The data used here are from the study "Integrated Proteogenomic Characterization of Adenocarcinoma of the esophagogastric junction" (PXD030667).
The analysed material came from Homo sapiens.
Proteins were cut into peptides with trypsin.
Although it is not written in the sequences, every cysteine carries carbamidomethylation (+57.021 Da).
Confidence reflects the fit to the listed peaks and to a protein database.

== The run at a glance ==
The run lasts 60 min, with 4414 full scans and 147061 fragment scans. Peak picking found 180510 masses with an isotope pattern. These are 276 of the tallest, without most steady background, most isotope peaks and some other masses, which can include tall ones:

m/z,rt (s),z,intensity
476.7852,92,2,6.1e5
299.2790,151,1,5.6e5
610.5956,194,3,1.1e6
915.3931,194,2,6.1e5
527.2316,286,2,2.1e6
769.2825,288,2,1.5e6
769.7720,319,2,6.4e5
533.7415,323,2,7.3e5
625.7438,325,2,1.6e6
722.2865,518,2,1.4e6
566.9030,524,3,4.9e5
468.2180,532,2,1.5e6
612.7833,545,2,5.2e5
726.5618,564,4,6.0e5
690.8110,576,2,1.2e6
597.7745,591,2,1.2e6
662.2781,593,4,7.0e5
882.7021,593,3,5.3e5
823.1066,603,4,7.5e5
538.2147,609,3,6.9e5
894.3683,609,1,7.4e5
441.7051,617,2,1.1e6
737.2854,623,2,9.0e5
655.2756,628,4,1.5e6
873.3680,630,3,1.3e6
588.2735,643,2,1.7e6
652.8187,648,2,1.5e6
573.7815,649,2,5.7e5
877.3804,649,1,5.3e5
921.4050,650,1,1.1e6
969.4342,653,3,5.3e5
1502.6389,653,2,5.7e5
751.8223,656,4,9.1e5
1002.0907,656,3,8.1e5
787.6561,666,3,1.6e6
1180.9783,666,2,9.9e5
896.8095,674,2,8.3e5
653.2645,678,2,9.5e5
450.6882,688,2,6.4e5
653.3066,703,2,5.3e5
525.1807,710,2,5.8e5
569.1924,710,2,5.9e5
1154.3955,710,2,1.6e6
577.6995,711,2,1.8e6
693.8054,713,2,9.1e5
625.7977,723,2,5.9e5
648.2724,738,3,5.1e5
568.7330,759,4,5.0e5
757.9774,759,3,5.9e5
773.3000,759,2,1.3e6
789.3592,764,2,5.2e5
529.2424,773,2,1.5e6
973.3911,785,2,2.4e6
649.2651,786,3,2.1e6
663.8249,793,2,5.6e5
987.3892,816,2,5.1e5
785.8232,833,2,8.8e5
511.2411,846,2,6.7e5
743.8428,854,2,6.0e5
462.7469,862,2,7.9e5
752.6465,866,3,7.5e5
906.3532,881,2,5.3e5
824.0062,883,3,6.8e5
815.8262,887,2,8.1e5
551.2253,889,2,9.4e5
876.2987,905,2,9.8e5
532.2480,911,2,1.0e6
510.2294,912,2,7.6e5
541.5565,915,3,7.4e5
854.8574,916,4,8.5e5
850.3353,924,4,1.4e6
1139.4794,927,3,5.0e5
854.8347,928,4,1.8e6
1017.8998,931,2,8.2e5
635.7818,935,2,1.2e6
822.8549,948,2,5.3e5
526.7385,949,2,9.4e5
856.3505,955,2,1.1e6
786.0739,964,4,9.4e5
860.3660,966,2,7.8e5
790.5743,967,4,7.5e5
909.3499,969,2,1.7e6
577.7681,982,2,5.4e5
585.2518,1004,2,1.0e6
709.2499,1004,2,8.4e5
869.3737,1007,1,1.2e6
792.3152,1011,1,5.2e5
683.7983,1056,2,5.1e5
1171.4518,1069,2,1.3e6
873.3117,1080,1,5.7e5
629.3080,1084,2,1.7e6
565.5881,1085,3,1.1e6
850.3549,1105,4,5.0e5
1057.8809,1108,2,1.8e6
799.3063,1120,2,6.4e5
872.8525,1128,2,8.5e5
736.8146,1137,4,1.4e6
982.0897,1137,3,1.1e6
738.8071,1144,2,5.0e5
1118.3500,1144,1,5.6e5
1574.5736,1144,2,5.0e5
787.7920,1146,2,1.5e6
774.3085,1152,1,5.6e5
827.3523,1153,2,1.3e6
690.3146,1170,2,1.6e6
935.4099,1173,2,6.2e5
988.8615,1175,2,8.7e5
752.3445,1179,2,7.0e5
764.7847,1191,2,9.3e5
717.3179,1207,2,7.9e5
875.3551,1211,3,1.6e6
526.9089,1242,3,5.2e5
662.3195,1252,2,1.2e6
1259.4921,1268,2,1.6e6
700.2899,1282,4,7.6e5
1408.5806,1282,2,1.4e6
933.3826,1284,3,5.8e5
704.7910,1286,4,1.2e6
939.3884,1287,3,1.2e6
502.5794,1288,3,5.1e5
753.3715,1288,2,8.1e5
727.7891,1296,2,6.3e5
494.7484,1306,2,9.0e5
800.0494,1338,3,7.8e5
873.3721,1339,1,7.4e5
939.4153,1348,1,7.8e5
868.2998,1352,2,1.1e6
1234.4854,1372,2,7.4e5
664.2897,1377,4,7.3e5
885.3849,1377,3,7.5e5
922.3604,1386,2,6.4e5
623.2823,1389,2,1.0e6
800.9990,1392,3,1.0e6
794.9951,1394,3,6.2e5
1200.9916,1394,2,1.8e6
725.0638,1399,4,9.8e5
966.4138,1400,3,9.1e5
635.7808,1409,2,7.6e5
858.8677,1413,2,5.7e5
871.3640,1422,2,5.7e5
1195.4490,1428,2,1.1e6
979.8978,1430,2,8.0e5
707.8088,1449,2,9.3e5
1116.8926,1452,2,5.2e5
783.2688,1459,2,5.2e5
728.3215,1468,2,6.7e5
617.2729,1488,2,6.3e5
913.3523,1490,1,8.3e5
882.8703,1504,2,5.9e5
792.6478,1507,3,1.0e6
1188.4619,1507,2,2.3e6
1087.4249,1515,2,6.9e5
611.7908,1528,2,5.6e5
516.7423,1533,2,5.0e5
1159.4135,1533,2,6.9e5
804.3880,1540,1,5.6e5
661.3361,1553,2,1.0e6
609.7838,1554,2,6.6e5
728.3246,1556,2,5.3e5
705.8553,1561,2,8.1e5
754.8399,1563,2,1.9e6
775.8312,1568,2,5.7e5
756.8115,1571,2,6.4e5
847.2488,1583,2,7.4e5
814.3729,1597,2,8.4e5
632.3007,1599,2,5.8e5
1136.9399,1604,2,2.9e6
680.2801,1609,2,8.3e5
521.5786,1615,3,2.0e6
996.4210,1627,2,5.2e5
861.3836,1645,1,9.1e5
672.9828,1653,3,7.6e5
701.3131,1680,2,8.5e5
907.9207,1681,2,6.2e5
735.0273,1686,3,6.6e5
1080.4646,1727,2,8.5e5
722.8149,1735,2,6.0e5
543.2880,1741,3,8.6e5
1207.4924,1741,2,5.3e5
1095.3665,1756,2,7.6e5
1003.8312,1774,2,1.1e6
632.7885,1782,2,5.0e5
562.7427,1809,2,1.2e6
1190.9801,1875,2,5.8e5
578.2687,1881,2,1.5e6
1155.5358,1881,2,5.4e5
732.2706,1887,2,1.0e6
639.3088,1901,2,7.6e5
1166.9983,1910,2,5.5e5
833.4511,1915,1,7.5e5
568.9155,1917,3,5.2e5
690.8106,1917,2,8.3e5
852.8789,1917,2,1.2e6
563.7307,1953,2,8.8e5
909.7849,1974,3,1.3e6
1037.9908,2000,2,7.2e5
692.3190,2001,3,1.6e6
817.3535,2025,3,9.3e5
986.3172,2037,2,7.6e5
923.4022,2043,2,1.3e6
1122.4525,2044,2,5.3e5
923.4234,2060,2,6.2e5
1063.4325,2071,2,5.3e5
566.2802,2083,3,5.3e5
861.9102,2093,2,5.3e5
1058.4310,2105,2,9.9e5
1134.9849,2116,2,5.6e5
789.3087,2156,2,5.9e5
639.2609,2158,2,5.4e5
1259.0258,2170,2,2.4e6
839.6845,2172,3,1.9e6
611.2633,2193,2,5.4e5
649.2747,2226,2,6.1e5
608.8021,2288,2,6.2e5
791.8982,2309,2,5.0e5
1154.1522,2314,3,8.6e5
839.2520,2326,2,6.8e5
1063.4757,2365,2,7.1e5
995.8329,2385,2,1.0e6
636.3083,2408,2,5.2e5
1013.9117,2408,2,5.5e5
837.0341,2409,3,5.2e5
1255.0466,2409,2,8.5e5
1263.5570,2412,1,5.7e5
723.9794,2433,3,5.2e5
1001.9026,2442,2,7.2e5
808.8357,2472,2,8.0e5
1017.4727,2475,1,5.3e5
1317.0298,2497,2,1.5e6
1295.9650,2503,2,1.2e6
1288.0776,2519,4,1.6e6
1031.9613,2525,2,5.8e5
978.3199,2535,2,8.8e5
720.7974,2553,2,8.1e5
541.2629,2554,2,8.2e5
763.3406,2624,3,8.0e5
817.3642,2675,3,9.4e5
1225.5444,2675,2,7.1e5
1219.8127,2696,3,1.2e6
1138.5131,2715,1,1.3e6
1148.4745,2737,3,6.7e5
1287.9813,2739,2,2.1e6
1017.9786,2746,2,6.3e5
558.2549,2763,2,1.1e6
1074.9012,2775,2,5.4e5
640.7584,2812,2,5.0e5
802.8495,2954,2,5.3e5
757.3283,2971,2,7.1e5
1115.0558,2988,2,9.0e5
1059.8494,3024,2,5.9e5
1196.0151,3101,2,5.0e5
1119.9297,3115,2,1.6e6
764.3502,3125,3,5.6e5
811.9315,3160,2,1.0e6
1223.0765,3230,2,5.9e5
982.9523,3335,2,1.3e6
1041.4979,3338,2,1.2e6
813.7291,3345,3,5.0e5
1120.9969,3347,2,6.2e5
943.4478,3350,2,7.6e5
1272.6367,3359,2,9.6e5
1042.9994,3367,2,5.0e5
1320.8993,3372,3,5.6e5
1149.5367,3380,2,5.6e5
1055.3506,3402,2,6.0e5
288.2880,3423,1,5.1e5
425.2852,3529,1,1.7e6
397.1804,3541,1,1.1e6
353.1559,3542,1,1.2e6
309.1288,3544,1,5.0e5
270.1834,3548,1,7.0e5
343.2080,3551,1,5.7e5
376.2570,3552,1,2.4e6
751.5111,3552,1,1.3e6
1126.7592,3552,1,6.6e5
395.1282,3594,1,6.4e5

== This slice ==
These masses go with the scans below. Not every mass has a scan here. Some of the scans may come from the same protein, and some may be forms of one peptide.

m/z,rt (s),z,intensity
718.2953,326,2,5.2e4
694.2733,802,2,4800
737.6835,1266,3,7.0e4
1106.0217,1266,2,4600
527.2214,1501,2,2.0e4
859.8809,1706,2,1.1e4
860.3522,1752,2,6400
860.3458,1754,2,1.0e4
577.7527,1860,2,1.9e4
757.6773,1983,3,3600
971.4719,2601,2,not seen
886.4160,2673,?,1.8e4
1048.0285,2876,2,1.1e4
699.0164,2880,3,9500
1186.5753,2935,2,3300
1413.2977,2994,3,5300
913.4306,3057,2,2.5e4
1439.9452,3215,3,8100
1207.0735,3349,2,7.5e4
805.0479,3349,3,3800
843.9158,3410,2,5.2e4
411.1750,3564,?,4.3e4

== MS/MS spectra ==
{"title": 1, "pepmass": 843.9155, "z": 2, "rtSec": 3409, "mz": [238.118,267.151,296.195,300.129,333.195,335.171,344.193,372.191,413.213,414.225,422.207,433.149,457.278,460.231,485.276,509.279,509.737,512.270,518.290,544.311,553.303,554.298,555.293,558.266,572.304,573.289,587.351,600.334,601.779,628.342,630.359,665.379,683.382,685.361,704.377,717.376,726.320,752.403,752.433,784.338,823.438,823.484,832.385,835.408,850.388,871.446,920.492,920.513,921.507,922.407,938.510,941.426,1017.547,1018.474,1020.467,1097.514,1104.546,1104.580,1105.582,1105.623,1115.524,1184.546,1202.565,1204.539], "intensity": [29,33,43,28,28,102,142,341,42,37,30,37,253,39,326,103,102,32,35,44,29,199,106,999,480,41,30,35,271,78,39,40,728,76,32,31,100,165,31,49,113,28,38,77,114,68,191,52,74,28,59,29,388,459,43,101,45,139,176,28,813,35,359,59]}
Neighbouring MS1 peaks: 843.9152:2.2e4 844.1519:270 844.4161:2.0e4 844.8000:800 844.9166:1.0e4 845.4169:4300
Best candidate: (-17.03)-QFLISPPAS(+79.97)PPVGWK (prob. 99%)
Explained peaks: 333.195 y2, 344.193 a3, 372.191 b3, 433.149 internal PPAS(+79.97), 457.278 a4, 485.276 b4, 509.279 y10-H3PO4(2+), 509.737 y9(2+), 544.311 a5, 554.298 b5-H2O, 558.266 y10(2+), 572.304 b5, 601.779 y11(2+), 683.382 y6, 752.403 y7-H3PO4, 823.438 y8-H3PO4, 832.385 y7-H2O, 835.408 p-NH3(2+), 850.388 y7, 920.492 y9-H3PO4, 1017.547 y10-H3PO4, 1018.474 y9, 1097.514 y10-H2O, 1104.580 y11-H3PO4, 1105.582 y11-H3PO4 iso1, 1115.524 y10, 1184.546 y11-H2O, 1202.565 y11

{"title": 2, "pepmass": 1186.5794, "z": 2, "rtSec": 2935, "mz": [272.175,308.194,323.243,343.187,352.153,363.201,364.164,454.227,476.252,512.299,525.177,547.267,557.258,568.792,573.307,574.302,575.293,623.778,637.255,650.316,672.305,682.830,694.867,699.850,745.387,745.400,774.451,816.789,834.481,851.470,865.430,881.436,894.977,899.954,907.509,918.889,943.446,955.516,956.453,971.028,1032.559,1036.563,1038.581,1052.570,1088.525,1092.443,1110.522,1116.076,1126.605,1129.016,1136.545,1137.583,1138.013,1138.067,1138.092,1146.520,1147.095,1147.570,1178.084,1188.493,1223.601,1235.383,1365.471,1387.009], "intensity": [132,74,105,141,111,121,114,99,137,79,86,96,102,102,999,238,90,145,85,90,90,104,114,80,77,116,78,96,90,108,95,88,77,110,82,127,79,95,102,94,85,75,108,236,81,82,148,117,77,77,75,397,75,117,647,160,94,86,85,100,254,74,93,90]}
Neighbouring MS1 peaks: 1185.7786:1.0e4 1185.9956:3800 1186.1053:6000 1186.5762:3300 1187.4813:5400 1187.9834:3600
Best candidate: S(+79.97)SDATLPDRPLSPPLTAPPTMK (prob. 45%); else SSDATLPDRPLS(+79.97)PPLTAPPTMK (prob. 20%)
Positional isomers that this scan does not fully resolve.
Explained peaks (best match): 308.194 internal PPL, 476.252 y4, 557.258 b6-H3PO4, 573.307 y5, 745.387 y7, 899.954 b18-H3PO4(2+), 907.509 y17-NH3(2+), 955.516 y9, 1052.570 y10, 1137.583 p-H3PO4(2+), 1138.092 p-H3PO4(2+) iso1, 1178.084 p-NH3(2+)

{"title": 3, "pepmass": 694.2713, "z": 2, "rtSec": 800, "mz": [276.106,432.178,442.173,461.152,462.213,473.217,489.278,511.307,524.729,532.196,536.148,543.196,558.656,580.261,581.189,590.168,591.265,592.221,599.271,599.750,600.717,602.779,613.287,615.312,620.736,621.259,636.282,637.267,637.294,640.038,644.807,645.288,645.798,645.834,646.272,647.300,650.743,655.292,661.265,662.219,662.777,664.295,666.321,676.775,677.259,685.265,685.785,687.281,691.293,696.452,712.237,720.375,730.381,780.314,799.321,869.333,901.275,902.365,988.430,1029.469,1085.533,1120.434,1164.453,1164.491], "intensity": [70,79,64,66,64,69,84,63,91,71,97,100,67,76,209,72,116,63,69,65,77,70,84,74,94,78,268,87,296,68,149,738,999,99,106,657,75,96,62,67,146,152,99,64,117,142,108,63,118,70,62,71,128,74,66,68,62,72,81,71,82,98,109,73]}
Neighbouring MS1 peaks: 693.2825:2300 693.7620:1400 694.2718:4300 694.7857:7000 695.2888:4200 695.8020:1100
Best candidate: S(+79.97)HSM(+15.99)ETMVGGQK (prob. 50%); else SHS(+79.97)M(+15.99)ETMVGGQK (prob. 5%)
Positional isomers that this scan does not fully resolve.
Explained peaks (best match): 645.288 p-H3PO4(2+), 685.265 p-H2O(2+), 720.375 y7

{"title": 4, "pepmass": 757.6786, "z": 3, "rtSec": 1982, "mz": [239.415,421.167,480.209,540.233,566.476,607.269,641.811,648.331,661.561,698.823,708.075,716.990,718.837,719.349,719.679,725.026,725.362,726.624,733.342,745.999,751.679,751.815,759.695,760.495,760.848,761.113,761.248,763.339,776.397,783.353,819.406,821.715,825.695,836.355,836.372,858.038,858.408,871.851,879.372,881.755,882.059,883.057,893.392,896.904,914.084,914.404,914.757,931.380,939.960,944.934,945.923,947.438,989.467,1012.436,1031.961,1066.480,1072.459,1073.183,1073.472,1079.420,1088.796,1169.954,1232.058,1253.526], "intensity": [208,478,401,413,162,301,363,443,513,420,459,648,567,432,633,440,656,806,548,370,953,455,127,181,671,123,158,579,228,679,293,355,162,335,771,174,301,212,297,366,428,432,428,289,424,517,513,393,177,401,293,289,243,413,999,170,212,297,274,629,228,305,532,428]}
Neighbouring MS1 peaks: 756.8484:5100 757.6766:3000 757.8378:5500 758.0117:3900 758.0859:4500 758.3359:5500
Best candidate: AHSSPPEEPGPLKES(+79.97)PGEAFK (prob. 90%)
Explained peaks: 480.209 b5, 607.269 internal PPEEPG, 641.811 y11(2+), 648.331 y6, 718.837 y13(2+), 725.026 p-H3PO4(3+), 725.362 p-H3PO4(3+) iso1, 751.679 p-H2O(3+), 783.353 y14(2+), 914.404 b9-H2O, 944.934 y17(2+), 1031.961 y19(2+), 1072.459 y9, 1073.472 y9 iso1

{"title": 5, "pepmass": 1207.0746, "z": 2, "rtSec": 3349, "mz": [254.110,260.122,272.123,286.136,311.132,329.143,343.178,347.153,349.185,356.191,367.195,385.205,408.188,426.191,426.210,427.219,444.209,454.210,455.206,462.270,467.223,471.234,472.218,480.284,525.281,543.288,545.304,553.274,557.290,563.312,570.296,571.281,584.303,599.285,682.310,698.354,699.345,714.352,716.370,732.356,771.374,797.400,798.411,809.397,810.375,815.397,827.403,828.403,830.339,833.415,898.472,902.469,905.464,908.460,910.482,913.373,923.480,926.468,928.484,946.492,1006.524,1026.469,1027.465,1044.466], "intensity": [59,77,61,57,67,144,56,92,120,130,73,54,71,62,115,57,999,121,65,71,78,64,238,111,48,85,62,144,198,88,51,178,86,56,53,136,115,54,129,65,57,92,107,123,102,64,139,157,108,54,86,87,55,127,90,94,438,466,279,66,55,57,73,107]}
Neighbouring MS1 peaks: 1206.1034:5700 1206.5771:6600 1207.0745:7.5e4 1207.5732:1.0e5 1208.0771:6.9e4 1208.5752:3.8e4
Best candidate: EVGWVQQVPNATT(+79.97)PPATLPSSGP (prob. 85%); else EVGWVQQVPNAT(+79.97)TPPATLPSSGP (prob. 15%)
Positional isomers that this scan does not fully resolve.
Explained peaks (best match): 254.110 internal PSS-H2O, 260.122 y3, 272.123 internal PSS, 286.136 b3, 329.143 y4-H2O, 347.153 y4, 356.191 internal VQQ, 367.195 internal PPAT, 385.205 internal LPSS, 426.191 y5-H2O, 444.209 y5, 454.210 b4-H2O, 471.234 internal GWVQ, 472.218 b4, 543.288 a5, 553.274 b5-H2O, 557.290 y6, 571.281 b5, 682.310 b6-NH3, 699.345 b6, 809.397 b7-H2O, 810.375 b7-NH3, 827.403 b7, 898.472 a8, 905.464 y10-H2O, 908.460 b8-H2O, 923.480 y10, 926.468 b8, 1006.524 y11-H3PO4

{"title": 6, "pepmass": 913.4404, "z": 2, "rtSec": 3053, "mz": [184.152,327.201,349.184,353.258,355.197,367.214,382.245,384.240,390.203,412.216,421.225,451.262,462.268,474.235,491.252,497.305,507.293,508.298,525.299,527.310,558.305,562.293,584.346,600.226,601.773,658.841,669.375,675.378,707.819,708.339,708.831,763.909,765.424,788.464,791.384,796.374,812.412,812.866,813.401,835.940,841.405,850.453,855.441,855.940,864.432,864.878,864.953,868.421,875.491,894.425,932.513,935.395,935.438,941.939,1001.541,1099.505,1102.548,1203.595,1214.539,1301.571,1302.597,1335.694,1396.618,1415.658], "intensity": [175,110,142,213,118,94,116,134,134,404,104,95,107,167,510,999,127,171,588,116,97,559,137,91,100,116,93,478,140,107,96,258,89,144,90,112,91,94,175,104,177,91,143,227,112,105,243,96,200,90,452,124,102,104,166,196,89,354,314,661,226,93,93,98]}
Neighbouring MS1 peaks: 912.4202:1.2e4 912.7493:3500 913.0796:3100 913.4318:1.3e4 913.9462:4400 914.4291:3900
Best candidate: GSGPLLSDS(+79.97)GSLLATGSAR (prob. 99%)
Explained peaks: 355.197 internal SGPL, 390.203 y4, 412.216 b5, 474.235 y5-NH3, 491.252 y5, 497.305 a6, 507.293 b6-H2O, 525.299 b6, 562.293 y6, 658.841 y14-H3PO4(2+), 675.378 y7, 707.819 y14(2+), 763.909 y16-H3PO4(2+), 788.464 y8, 796.374 b9-H3PO4, 835.940 y18-H3PO4(2+), 841.405 y17(2+), 864.432 p-H3PO4(2+), 875.491 y9, 932.513 y10, 1001.541 y11-H3PO4, 1099.505 y11, 1203.595 y13-H3PO4, 1214.539 y12, 1301.571 y13, 1396.618 y14-H2O

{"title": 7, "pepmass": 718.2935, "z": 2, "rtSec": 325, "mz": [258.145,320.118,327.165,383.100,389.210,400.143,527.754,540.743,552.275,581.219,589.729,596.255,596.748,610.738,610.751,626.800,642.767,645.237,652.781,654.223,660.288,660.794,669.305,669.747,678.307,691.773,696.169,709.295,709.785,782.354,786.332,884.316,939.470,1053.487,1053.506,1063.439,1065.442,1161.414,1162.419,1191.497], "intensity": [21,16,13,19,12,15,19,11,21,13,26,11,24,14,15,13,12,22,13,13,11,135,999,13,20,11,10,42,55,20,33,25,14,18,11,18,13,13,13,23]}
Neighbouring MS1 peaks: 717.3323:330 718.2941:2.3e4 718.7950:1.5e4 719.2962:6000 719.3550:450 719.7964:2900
Best candidate: SQS(+79.97)DRTEYNQK (prob. 80%); else S(+79.97)QSDRTEYNQK (prob. 20%)
Positional isomers that this scan does not fully resolve.
Explained peaks (best match): 258.145 y2-NH3, 383.100 b3, 389.210 y3, 400.143 b4-H3PO4, 552.275 y4, 581.219 b9(2+), 596.255 b10-H3PO4(2+), 610.751 y9(2+), 645.237 b10(2+), 654.223 b5, 669.305 p-H3PO4(2+), 709.295 p-H2O(2+), 709.785 p-NH3(2+), 782.354 y6, 786.332 b7-H3PO4, 884.316 b7, 1053.487 y8, 1063.439 b9-H3PO4, 1161.414 b9, 1162.419 b9 iso1, 1191.497 b10-H3PO4

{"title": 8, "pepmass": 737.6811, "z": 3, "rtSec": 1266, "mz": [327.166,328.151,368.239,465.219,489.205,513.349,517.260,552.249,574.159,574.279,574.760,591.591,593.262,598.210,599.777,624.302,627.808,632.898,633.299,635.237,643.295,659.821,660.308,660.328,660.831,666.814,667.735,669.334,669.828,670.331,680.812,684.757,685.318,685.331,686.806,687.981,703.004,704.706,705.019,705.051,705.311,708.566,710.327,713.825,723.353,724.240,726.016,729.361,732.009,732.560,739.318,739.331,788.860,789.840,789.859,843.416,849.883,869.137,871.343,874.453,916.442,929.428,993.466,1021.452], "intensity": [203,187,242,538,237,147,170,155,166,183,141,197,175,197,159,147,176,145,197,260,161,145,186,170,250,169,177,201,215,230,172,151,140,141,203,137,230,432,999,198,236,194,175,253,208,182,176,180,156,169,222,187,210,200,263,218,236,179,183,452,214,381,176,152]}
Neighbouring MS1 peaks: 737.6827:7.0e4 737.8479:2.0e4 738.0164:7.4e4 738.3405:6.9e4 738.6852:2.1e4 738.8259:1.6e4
Best candidate: RKTDTVVES(+79.97)SVSGDHSGTLR (prob. 25%); else RKT(+79.97)DTVVESSVSGDHSGTLR (prob. 10%); else RKTDT(+79.97)VVESSVSGDHSGTLR (prob. 10%); else RKTDTVVESS(+79.97)VSGDHSGTLR (prob. 10%)
Positional isomers that this scan does not fully resolve.
Explained peaks (best match): 327.166 y6-NH3(2+), 368.239 b3-H2O, 465.219 y9(2+), 633.299 b11-NH3(2+), 685.318 b12(2+), 705.019 p-H3PO4(3+), 705.311 b13-NH3(2+), 713.825 b13(2+), 732.009 p-NH3(3+), 929.428 y9

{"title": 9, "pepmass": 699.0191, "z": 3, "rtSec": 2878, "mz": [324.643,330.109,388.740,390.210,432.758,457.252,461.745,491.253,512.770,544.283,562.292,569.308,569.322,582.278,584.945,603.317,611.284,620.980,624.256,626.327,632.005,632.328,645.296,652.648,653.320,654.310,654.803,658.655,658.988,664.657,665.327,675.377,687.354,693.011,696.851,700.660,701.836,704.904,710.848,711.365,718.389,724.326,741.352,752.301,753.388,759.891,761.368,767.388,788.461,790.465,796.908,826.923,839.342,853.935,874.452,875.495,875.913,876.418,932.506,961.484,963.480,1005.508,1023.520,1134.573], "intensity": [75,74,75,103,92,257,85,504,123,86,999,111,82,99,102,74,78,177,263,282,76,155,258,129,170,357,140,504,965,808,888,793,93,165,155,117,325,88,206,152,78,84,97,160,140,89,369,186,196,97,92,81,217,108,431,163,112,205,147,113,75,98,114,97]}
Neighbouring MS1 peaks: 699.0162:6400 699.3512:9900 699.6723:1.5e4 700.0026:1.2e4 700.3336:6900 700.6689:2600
Compared with scan 6, the neutral mass is about 269.17 Da heavier. Recurring here: scan 6's y4, y5, y6, y7, y8, y9 and y10.
Best candidate: LRGS(+79.97)GPLLSDSGSLLATGSAR (prob. 99%)
Explained peaks: 324.643 b6(2+), 388.740 b8-H3PO4(2+), 390.210 y4, 491.253 y5, 544.283 y6-H2O, 562.292 y6, 582.278 b11(2+), 645.296 b13-H2O(2+), 654.310 b13(2+), 675.377 y7, 693.011 p-H2O(3+), 701.836 b14-H2O(2+), 710.848 b14(2+), 718.389 b15-H3PO4(2+), 761.368 b7, 767.388 b15(2+), 788.461 y8, 874.452 b8, 875.495 y9, 875.913 y18-H2O(2+), 876.418 y18-NH3(2+), 932.506 y10, 961.484 b9, 1134.573 y12

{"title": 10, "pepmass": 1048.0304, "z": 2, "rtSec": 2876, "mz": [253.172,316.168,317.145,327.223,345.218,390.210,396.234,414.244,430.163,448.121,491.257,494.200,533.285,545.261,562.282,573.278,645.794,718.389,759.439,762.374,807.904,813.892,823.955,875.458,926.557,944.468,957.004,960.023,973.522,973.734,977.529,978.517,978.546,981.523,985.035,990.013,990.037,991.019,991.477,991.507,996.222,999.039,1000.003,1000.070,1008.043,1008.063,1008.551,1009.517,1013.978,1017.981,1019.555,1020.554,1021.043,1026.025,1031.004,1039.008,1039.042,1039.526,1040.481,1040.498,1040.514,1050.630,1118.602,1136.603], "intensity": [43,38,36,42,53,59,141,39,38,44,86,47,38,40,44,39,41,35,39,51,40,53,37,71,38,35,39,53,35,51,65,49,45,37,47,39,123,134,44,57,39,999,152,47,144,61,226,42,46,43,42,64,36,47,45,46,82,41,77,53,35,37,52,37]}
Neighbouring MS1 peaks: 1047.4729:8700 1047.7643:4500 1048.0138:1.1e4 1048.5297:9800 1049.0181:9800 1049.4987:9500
Best candidate: LRGSGPLLS(+79.97)DSGSLLATGSAR (prob. 75%); else LRGS(+79.97)GPLLSDSGSLLATGSAR (prob. 10%)
Positional isomers that this scan does not fully resolve.
Explained peaks (best match): 317.145 internal ATGS, 390.210 y4, 396.234 b4-H2O, 414.244 b4, 491.257 y5, 533.285 b11-H3PO4(2+), 545.261 y6-NH3, 573.278 b11-H2O(2+), 645.794 b13-NH3(2+), 718.389 b15-H3PO4(2+), 944.468 b9-NH3, 978.546 b10-H3PO4, 991.477 y20(2+), 999.039 p-H3PO4(2+), 1019.555 y11, 1039.042 p-H2O(2+), 1039.526 p-NH3(2+)

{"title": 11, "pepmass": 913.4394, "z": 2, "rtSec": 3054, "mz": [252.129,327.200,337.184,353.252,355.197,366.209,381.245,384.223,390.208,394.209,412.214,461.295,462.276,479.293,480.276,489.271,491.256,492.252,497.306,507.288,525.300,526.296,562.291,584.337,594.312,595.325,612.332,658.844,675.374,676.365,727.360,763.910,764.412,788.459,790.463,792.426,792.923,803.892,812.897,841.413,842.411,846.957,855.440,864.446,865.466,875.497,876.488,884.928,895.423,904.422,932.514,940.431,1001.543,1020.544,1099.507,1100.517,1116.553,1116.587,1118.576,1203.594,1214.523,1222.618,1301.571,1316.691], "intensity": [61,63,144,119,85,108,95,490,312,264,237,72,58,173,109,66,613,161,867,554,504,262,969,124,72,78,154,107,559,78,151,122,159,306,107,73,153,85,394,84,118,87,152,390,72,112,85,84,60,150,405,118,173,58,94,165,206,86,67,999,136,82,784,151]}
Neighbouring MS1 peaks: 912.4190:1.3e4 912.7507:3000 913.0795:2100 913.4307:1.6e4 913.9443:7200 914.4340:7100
The same precursor as scan 6 and at about the same time. The peaks in common include scan 6's y7, y8, y9, y10, y11, y12, y13 and y17(2+).
Best candidate: GSGPLLSDS(+79.97)GSLLATGSAR (prob. 99%)
Explained peaks: 355.197 internal SGPL, 381.245 internal GPLL, 384.223 a5, 390.208 y4, 394.209 b5-H2O, 412.214 b5, 491.256 y5, 497.306 a6, 507.288 b6-H2O, 525.300 b6, 562.291 y6, 584.337 a7, 612.332 b7, 658.844 y14-H3PO4(2+), 675.374 y7, 727.360 b8, 763.910 y16-H3PO4(2+), 764.412 y16-H3PO4(2+) iso1, 788.459 y8, 792.426 y17-H3PO4(2+), 803.892 y16-H2O(2+), 812.897 y16(2+), 841.413 y17(2+), 864.446 p-H3PO4(2+), 875.497 y9, 884.928 y18(2+), 904.422 p-H2O(2+), 932.514 y10, 940.431 b11-H3PO4, 1001.543 y11-H3PO4, 1099.507 y11, 1116.553 y12-H3PO4, 1203.594 y13-H3PO4, 1214.523 y12, 1301.571 y13, 1316.691 y14-H3PO4

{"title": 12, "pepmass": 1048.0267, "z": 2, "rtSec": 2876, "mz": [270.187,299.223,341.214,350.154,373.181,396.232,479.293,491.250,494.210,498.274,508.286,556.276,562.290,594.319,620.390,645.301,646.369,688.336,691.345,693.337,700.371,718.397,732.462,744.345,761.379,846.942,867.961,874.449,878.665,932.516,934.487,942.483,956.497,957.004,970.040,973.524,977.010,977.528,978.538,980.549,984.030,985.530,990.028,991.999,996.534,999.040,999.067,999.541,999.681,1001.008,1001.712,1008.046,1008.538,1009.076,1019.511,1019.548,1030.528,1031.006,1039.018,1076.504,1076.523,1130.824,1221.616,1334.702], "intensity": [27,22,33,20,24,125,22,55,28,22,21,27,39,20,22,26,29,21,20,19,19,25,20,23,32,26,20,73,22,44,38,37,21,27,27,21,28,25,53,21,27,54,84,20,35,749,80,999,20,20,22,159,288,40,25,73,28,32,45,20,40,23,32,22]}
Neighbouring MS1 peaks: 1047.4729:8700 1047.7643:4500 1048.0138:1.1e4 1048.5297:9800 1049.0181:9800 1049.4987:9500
Same neutral mass as scan 9, in a different charge state and at about the same time. The peaks in common include scan 9's b7, b8, y5, y6 and y10.
Best candidate: LRGS(+79.97)GPLLSDSGSLLATGSAR (prob. 90%)
Explained peaks: 270.187 b2, 299.223 a3, 373.181 y4-NH3, 396.232 b4-H3PO4, 491.250 y5, 494.210 b4, 562.290 y6, 645.301 b13-H2O(2+), 718.397 b15-H3PO4(2+), 744.345 b7-NH3, 761.379 b7, 874.449 b8, 932.516 y10, 942.483 y20-H3PO4(2+), 978.538 b10-H3PO4, 999.040 p-H3PO4(2+), 999.541 p-H3PO4(2+) iso1, 1019.548 y11, 1039.018 p-H2O(2+), 1076.523 b10, 1221.616 y13, 1334.702 y14

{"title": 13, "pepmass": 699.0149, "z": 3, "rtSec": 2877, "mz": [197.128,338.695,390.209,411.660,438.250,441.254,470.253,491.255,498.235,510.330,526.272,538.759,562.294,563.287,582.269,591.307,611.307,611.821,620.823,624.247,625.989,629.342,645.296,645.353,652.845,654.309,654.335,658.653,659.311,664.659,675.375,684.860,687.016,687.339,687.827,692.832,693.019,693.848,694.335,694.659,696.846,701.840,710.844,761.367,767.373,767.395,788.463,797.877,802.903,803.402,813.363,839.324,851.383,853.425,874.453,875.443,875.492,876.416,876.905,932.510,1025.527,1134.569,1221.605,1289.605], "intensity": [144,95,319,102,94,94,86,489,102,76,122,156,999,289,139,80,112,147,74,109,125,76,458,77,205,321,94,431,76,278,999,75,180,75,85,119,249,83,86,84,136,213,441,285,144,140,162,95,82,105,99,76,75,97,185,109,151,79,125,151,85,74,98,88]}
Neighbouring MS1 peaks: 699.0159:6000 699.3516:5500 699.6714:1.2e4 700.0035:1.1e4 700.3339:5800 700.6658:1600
The same precursor as scan 9 and at about the same time. The peaks in common include that scan's y4, y5, y6, y7, y8, y9, y10 and y12.
Best candidate: LRGS(+79.97)GPLLSDSGSLLATGSAR (prob. 99%)
Explained peaks: 390.209 y4, 438.250 y9(2+), 491.255 y5, 538.759 b10(2+), 562.294 y6, 582.269 b11(2+), 611.307 y13(2+), 645.296 b13-H2O(2+), 654.309 b13(2+), 675.375 y7, 693.019 p-H2O(3+), 701.840 b14-H2O(2+), 710.844 b14(2+), 761.367 b7, 767.395 b15(2+), 788.463 y8, 802.903 b16(2+), 803.402 b16(2+) iso1, 853.425 b17(2+), 874.453 b8, 875.492 y9, 876.416 y18-NH3(2+), 932.510 y10, 1134.569 y12, 1221.605 y13

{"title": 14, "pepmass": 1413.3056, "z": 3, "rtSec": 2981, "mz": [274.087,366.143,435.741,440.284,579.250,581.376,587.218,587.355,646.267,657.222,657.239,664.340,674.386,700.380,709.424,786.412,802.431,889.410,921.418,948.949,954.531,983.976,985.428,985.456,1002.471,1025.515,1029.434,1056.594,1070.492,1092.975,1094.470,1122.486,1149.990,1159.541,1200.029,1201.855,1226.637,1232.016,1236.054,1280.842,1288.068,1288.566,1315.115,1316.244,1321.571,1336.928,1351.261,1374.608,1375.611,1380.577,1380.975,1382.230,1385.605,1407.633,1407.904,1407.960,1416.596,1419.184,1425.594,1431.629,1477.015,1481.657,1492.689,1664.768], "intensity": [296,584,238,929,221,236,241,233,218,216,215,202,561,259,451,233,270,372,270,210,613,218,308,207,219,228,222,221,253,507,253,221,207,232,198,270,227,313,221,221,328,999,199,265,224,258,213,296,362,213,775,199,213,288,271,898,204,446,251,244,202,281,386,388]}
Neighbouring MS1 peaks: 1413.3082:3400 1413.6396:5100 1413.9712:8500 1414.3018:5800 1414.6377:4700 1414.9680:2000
Best candidate: RLPTIQSSATSNSSEEAESEGGY(+79.97)ITANTDTEEQSFPVPK (prob. 10%); else RLPTIQSSATS(+79.97)NSSEEAESEGGYITANTDTEEQSFPVPK (prob. 10%); else RLPTIQSSATSNS(+79.97)SEEAESEGGYITANTDTEEQSFPVPK (prob. 10%); else RLPTIQSSATSNSS(+79.97)EEAESEGGYITANTDTEEQSFPVPK (prob. 10%)
Positional isomers that this scan does not fully resolve.
Explained peaks (best match): 440.284 y4, 581.376 b5, 587.355 y5, 674.386 y6, 709.424 b6, 802.431 y7, 954.531 b9, 1288.068 b24(2+), 1407.633 p-NH3(3+), 1407.960 p-NH3(3+) iso1, 1481.657 b28(2+)

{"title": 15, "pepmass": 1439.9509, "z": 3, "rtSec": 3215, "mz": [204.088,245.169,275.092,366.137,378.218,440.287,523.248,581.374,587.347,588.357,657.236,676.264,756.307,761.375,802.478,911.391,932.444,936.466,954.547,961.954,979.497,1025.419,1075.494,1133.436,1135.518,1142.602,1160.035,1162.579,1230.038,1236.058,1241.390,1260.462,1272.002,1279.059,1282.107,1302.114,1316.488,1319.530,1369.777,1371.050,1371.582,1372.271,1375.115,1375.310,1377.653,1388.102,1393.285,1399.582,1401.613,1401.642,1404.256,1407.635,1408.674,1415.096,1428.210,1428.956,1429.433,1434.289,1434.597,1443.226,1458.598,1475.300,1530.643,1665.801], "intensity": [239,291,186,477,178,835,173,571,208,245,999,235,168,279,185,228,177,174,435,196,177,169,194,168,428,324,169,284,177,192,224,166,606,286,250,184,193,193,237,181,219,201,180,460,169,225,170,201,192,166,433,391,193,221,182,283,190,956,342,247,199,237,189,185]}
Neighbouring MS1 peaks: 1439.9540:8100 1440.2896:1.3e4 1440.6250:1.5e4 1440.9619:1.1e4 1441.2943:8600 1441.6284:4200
Best candidate: unidentified

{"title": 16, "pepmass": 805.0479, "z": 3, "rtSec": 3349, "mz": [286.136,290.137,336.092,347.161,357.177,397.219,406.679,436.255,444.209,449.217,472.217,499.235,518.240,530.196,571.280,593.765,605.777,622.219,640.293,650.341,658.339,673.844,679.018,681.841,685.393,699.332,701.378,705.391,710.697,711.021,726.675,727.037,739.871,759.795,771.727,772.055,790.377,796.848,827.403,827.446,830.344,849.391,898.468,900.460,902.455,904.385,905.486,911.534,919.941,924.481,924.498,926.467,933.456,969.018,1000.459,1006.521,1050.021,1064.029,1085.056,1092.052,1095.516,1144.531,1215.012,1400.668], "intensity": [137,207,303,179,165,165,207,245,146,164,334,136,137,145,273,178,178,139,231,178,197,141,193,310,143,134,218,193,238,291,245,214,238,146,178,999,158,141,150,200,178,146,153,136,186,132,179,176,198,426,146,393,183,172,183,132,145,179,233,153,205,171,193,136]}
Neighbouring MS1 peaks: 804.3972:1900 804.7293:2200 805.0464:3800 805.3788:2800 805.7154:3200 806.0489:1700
The same neutral mass as scan 5, at another charge and at about the same time. Shared peaks include scan 5's b3, b4, b5, b6, b7, b8, y4 and y5.
Best candidate: EVGWVQQVPNATT(+79.97)PPATLPSSGP (prob. 75%); else EVGWVQQVPNAT(+79.97)TPPATLPSSGP (prob. 10%)
Positional isomers that this scan does not fully resolve.
Explained peaks (best match): 286.136 b3, 347.161 y4, 444.209 y5, 472.217 b4, 571.280 b5, 658.339 y7, 699.332 b6, 827.403 b7, 898.468 a8, 905.486 y10-H2O, 926.467 b8, 1006.521 y11-H3PO4

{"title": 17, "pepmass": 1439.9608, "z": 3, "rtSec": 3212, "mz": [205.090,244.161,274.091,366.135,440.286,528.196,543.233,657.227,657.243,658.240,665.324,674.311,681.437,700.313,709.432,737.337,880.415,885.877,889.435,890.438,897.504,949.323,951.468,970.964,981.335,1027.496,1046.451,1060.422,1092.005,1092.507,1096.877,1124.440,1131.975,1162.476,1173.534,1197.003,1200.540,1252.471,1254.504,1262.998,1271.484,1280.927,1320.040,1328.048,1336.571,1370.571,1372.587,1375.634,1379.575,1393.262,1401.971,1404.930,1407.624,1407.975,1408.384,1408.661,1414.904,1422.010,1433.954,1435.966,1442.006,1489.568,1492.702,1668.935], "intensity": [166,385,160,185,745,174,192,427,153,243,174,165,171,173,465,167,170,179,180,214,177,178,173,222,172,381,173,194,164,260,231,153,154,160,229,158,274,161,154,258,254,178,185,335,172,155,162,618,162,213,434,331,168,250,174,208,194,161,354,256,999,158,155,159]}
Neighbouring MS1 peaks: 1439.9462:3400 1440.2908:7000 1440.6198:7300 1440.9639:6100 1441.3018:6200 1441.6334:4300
Best candidate: RLPTIQSSATSNSSEEAESEGGYITANTDT(+79.97)EEQS(+79.97)FPVPK (prob. 5%); else RLPTIQSSATSNSSEEAES(+79.97)EGGYITANTDTEEQS(+79.97)FPVPK (prob. 5%); else RLPTIQSSATSNSSEEAESEGGYITANT(+79.97)DTEEQS(+79.97)FPVPK (prob. 5%); else RLPTIQSSATSNSSEEAESEGGYIT(+79.97)ANTDTEEQS(+79.97)FPVPK (prob. 5%)
Positional isomers that this scan does not fully resolve.
Explained peaks (best match): 244.161 y2, 440.286 y4, 681.437 a6, 709.432 b6, 737.337 y6-NH3, 880.415 b17(2+), 1271.484 y22-NH3(2+), 1433.954 p-H2O(3+)

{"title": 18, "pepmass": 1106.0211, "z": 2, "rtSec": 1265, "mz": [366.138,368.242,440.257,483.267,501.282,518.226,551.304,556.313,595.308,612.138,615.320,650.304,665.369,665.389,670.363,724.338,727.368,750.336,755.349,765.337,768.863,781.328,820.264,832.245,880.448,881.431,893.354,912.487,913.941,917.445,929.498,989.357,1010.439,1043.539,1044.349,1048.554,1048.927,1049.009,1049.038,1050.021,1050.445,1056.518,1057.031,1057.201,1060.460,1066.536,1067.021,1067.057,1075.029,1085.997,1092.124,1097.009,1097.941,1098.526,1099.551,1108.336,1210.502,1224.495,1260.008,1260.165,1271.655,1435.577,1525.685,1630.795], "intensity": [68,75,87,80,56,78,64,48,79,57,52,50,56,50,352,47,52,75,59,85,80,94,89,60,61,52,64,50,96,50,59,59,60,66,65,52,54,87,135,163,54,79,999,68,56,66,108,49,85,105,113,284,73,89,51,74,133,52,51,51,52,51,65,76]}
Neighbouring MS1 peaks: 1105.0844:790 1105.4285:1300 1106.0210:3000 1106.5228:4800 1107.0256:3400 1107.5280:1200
Best candidate: RKTDTVVES(+79.97)SVSGDHSGTLR (prob. 30%); else RKTDTVVESS(+79.97)VSGDHSGTLR (prob. 15%); else RKTDTVVESSVS(+79.97)GDHSGTLR (prob. 10%)
Positional isomers that this scan does not fully resolve.
Explained peaks (best match): 368.242 b3-H2O, 483.267 b4-H2O, 501.282 b4, 670.363 y6, 912.487 b8-NH3, 929.498 b8, 1010.439 b19-NH3(2+), 1057.031 p-H3PO4(2+), 1097.009 p-H2O(2+), 1098.526 y11-NH3, 1271.655 b12-H3PO4

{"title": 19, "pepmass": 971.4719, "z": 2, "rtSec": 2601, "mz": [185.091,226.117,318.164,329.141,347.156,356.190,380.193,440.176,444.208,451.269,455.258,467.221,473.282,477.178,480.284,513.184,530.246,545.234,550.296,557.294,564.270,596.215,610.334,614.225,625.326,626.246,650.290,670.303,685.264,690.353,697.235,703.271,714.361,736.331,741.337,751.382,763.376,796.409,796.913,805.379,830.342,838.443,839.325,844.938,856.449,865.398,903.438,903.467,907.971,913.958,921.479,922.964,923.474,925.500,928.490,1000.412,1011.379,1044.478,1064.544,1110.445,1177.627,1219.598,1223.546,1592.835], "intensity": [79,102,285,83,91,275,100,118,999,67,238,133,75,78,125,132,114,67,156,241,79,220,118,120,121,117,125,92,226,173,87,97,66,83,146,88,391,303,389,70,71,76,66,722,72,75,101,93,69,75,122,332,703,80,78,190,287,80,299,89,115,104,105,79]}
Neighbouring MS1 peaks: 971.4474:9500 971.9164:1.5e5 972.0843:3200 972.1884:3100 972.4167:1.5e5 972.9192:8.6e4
Compared with scan 5, the neutral mass is about 471.21 Da lighter. Shared peaks include scan 5's y4, y5, y6 and y10. Moved by the same mass: scan 5's b7 to 356.190 (b3 here), b8 to 455.258 (b4 here).
Best candidate: VQQVPNATT(+79.97)PPATLPSSGP (prob. 85%)
Explained peaks: 329.141 y4-H2O, 347.156 y4, 356.190 b3, 444.208 y5, 455.258 b4, 480.284 internal PPATL, 557.294 y6, 838.443 b8, 921.479 b9-H3PO4, 923.474 y10

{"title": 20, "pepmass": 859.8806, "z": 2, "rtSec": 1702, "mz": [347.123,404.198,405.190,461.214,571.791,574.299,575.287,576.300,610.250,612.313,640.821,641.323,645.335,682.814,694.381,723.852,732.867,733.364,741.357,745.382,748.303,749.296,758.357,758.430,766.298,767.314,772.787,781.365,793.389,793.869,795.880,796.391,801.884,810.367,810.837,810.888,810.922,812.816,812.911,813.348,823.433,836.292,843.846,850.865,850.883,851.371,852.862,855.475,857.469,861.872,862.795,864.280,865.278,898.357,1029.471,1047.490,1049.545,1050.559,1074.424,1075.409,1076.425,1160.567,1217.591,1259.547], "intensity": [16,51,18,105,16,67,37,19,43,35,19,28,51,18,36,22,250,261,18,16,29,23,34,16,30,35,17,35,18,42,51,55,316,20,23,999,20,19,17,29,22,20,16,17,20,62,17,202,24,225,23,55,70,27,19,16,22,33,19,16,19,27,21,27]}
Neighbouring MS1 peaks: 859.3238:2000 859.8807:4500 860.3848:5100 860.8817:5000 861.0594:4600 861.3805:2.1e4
Best candidate: SS(+79.97)PSGSSGHPLALGPCK (prob. 70%); else S(+79.97)SPSGSSGHPLALGPCK (prob. 25%)
Positional isomers that this scan does not fully resolve.
Explained peaks (best match): 404.198 y3, 461.214 y4, 574.299 y5, 612.313 y12(2+), 640.821 y13(2+), 641.323 y13(2+) iso1, 645.335 y6, 723.852 y15-H2O(2+), 732.867 y15(2+), 733.364 y15(2+) iso1, 758.430 y7, 766.298 b9-H3PO4, 810.888 p-H3PO4(2+), 836.292 a9, 850.883 p-H2O(2+), 851.371 p-NH3(2+), 855.475 y8, 864.280 b9, 1047.490 b12-H3PO4, 1049.545 y10, 1074.424 b11, 1160.567 b13-H3PO4, 1217.591 b14-H3PO4

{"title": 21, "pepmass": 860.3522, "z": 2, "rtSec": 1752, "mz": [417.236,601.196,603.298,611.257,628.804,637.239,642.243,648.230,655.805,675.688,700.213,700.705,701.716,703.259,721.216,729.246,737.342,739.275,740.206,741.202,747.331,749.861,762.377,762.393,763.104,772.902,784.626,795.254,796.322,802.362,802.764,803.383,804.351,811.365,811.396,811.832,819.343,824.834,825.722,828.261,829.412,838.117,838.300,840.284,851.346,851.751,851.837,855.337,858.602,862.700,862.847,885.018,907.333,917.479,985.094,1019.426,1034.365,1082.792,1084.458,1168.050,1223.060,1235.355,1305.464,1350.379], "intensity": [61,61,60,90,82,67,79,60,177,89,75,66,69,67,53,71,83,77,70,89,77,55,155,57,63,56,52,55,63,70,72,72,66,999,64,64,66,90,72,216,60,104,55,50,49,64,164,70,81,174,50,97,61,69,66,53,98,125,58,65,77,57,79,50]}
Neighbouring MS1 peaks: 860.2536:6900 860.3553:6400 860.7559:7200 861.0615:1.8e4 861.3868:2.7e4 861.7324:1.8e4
Best candidate: AGNS(+79.97)RAS(+79.97)LEAGEELR (prob. 90%)
Explained peaks: 603.298 y5, 637.239 b6, 655.805 y11(2+), 747.331 y13-H3PO4(2+), 796.322 y13(2+), 803.383 y7, 811.365 p-H3PO4(2+), 819.343 b8-H3PO4, 824.834 y14(2+), 851.346 p-H2O(2+), 851.837 p-NH3(2+), 1019.426 b10-H3PO4

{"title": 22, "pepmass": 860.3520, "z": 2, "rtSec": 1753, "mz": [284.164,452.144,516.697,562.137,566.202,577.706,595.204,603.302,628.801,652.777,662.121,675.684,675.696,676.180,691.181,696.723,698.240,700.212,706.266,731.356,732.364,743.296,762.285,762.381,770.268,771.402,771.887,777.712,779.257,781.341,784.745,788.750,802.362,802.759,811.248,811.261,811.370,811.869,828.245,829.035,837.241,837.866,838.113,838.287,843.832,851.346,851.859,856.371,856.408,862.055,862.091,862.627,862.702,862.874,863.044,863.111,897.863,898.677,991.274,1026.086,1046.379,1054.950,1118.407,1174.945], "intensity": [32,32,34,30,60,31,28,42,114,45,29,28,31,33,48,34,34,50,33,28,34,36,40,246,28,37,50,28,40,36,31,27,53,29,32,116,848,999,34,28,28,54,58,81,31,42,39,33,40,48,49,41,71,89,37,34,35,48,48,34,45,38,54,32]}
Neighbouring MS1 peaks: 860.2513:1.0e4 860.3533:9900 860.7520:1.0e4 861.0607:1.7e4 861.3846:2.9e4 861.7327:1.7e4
Best candidate: AGNS(+79.97)RAS(+79.97)LEAGEELR (prob. 90%)
Explained peaks: 566.202 b5, 603.302 y5, 706.266 b7-H3PO4, 811.370 p-H3PO4(2+), 811.869 p-H3PO4(2+) iso1, 851.346 p-H2O(2+), 851.859 p-NH3(2+), 1046.379 b9

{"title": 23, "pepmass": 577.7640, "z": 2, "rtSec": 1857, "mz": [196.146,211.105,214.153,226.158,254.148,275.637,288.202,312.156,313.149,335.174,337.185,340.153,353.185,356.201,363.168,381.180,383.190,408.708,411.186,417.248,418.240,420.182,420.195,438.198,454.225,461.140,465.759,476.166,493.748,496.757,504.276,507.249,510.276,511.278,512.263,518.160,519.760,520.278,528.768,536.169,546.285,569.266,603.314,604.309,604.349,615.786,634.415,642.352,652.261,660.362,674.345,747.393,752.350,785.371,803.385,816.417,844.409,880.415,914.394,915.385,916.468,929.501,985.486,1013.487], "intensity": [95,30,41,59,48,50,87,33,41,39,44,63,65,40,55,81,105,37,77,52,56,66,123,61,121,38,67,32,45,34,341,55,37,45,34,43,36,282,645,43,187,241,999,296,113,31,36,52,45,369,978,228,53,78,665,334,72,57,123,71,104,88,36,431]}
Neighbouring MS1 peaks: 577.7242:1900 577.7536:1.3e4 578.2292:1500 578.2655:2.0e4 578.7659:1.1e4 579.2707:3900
Best candidate: AS(+79.97)LEAGEELR (prob. 90%)
Explained peaks: 254.148 b3-H3PO4, 288.202 y2, 383.190 b4-H3PO4, 417.248 y3, 454.225 b5-H3PO4, 528.768 p-H3PO4(2+), 546.285 y4, 674.345 y6, 785.371 y7-H2O, 803.385 y7, 916.468 y8, 985.486 y9-H3PO4

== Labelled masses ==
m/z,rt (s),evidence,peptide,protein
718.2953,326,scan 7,SQS(+79.97)DRTEYNQK (site uncertain),ARHGEF38
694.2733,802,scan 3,S(+79.97)HSM(+15.99)ETMVGGQK (uncertain),"RAP1GAP2, if the peptide is right"
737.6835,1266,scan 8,RKTDTVVES(+79.97)SVSGDHSGTLR (only a guess),"ARHGEF38, if the peptide is right"
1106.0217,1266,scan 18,RKTDTVVES(+79.97)SVSGDHSGTLR (only a guess),"ARHGEF38, if the peptide is right"
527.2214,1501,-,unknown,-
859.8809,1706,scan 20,SS(+79.97)PSGSSGHPLALGPCK (site uncertain),ADGRA2
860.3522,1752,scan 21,AGNS(+79.97)RAS(+79.97)LEAGEELR,ADGRA2
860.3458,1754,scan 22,AGNS(+79.97)RAS(+79.97)LEAGEELR,ADGRA2
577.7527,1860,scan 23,AS(+79.97)LEAGEELR,ADGRA2
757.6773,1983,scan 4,AHSSPPEEPGPLKES(+79.97)PGEAFK,C14orf93
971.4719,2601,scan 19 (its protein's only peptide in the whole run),VQQVPNATT(+79.97)PPATLPSSGP,CYGB (rests on one peptide)
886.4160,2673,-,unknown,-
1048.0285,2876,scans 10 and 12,LRGS(+79.97)GPLLSDSGSLLATGSAR,ADGRA2
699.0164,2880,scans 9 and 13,LRGS(+79.97)GPLLSDSGSLLATGSAR,ADGRA2
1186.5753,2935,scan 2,S(+79.97)SDATLPDRPLSPPLTAPPTMK (only a guess),"RAP1GAP2, if the peptide is right"
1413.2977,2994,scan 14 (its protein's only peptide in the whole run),RLPTIQSSATSNSSEEAESEGGY(+79.97)ITANTDTEEQSFPVPK (only a guess),"RMDN2, if the peptide is right (rests on one peptide)"
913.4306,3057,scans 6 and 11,GSGPLLSDS(+79.97)GSLLATGSAR,ADGRA2
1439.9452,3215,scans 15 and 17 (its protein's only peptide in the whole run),RLPTIQSSATSNSSEEAESEGGYITANTDT(+79.97)EEQS(+79.97)FPVPK (only a guess),"RMDN2, if the peptide is right (rests on one peptide)"
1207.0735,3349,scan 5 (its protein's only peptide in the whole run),EVGWVQQVPNATT(+79.97)PPATLPSSGP (site uncertain),CYGB (rests on one peptide)
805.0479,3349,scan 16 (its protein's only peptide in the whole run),EVGWVQQVPNATT(+79.97)PPATLPSSGP (site uncertain),CYGB (rests on one peptide)
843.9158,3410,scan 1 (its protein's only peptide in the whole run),(-17.03)-QFLISPPAS(+79.97)PPVGWK,RCAN1 (or a close relative) (rests on one peptide)
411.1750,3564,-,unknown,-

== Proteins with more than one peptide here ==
- Scans 5, 16 and 19: 2 peptides of Cytoglobin (CYGB, Q8WWM9). These scans cover residues 168-190 of its 190 residues.
- Scans 6, 9, 10, 11, 12, 13, 20, 21, 22 and 23: 5 peptides of Adhesion G protein-coupled receptor A2 (ADGRA2, Q96PE1). These scans cover residues 960-974, 979-999 and 1119-1135 of its 1338 residues.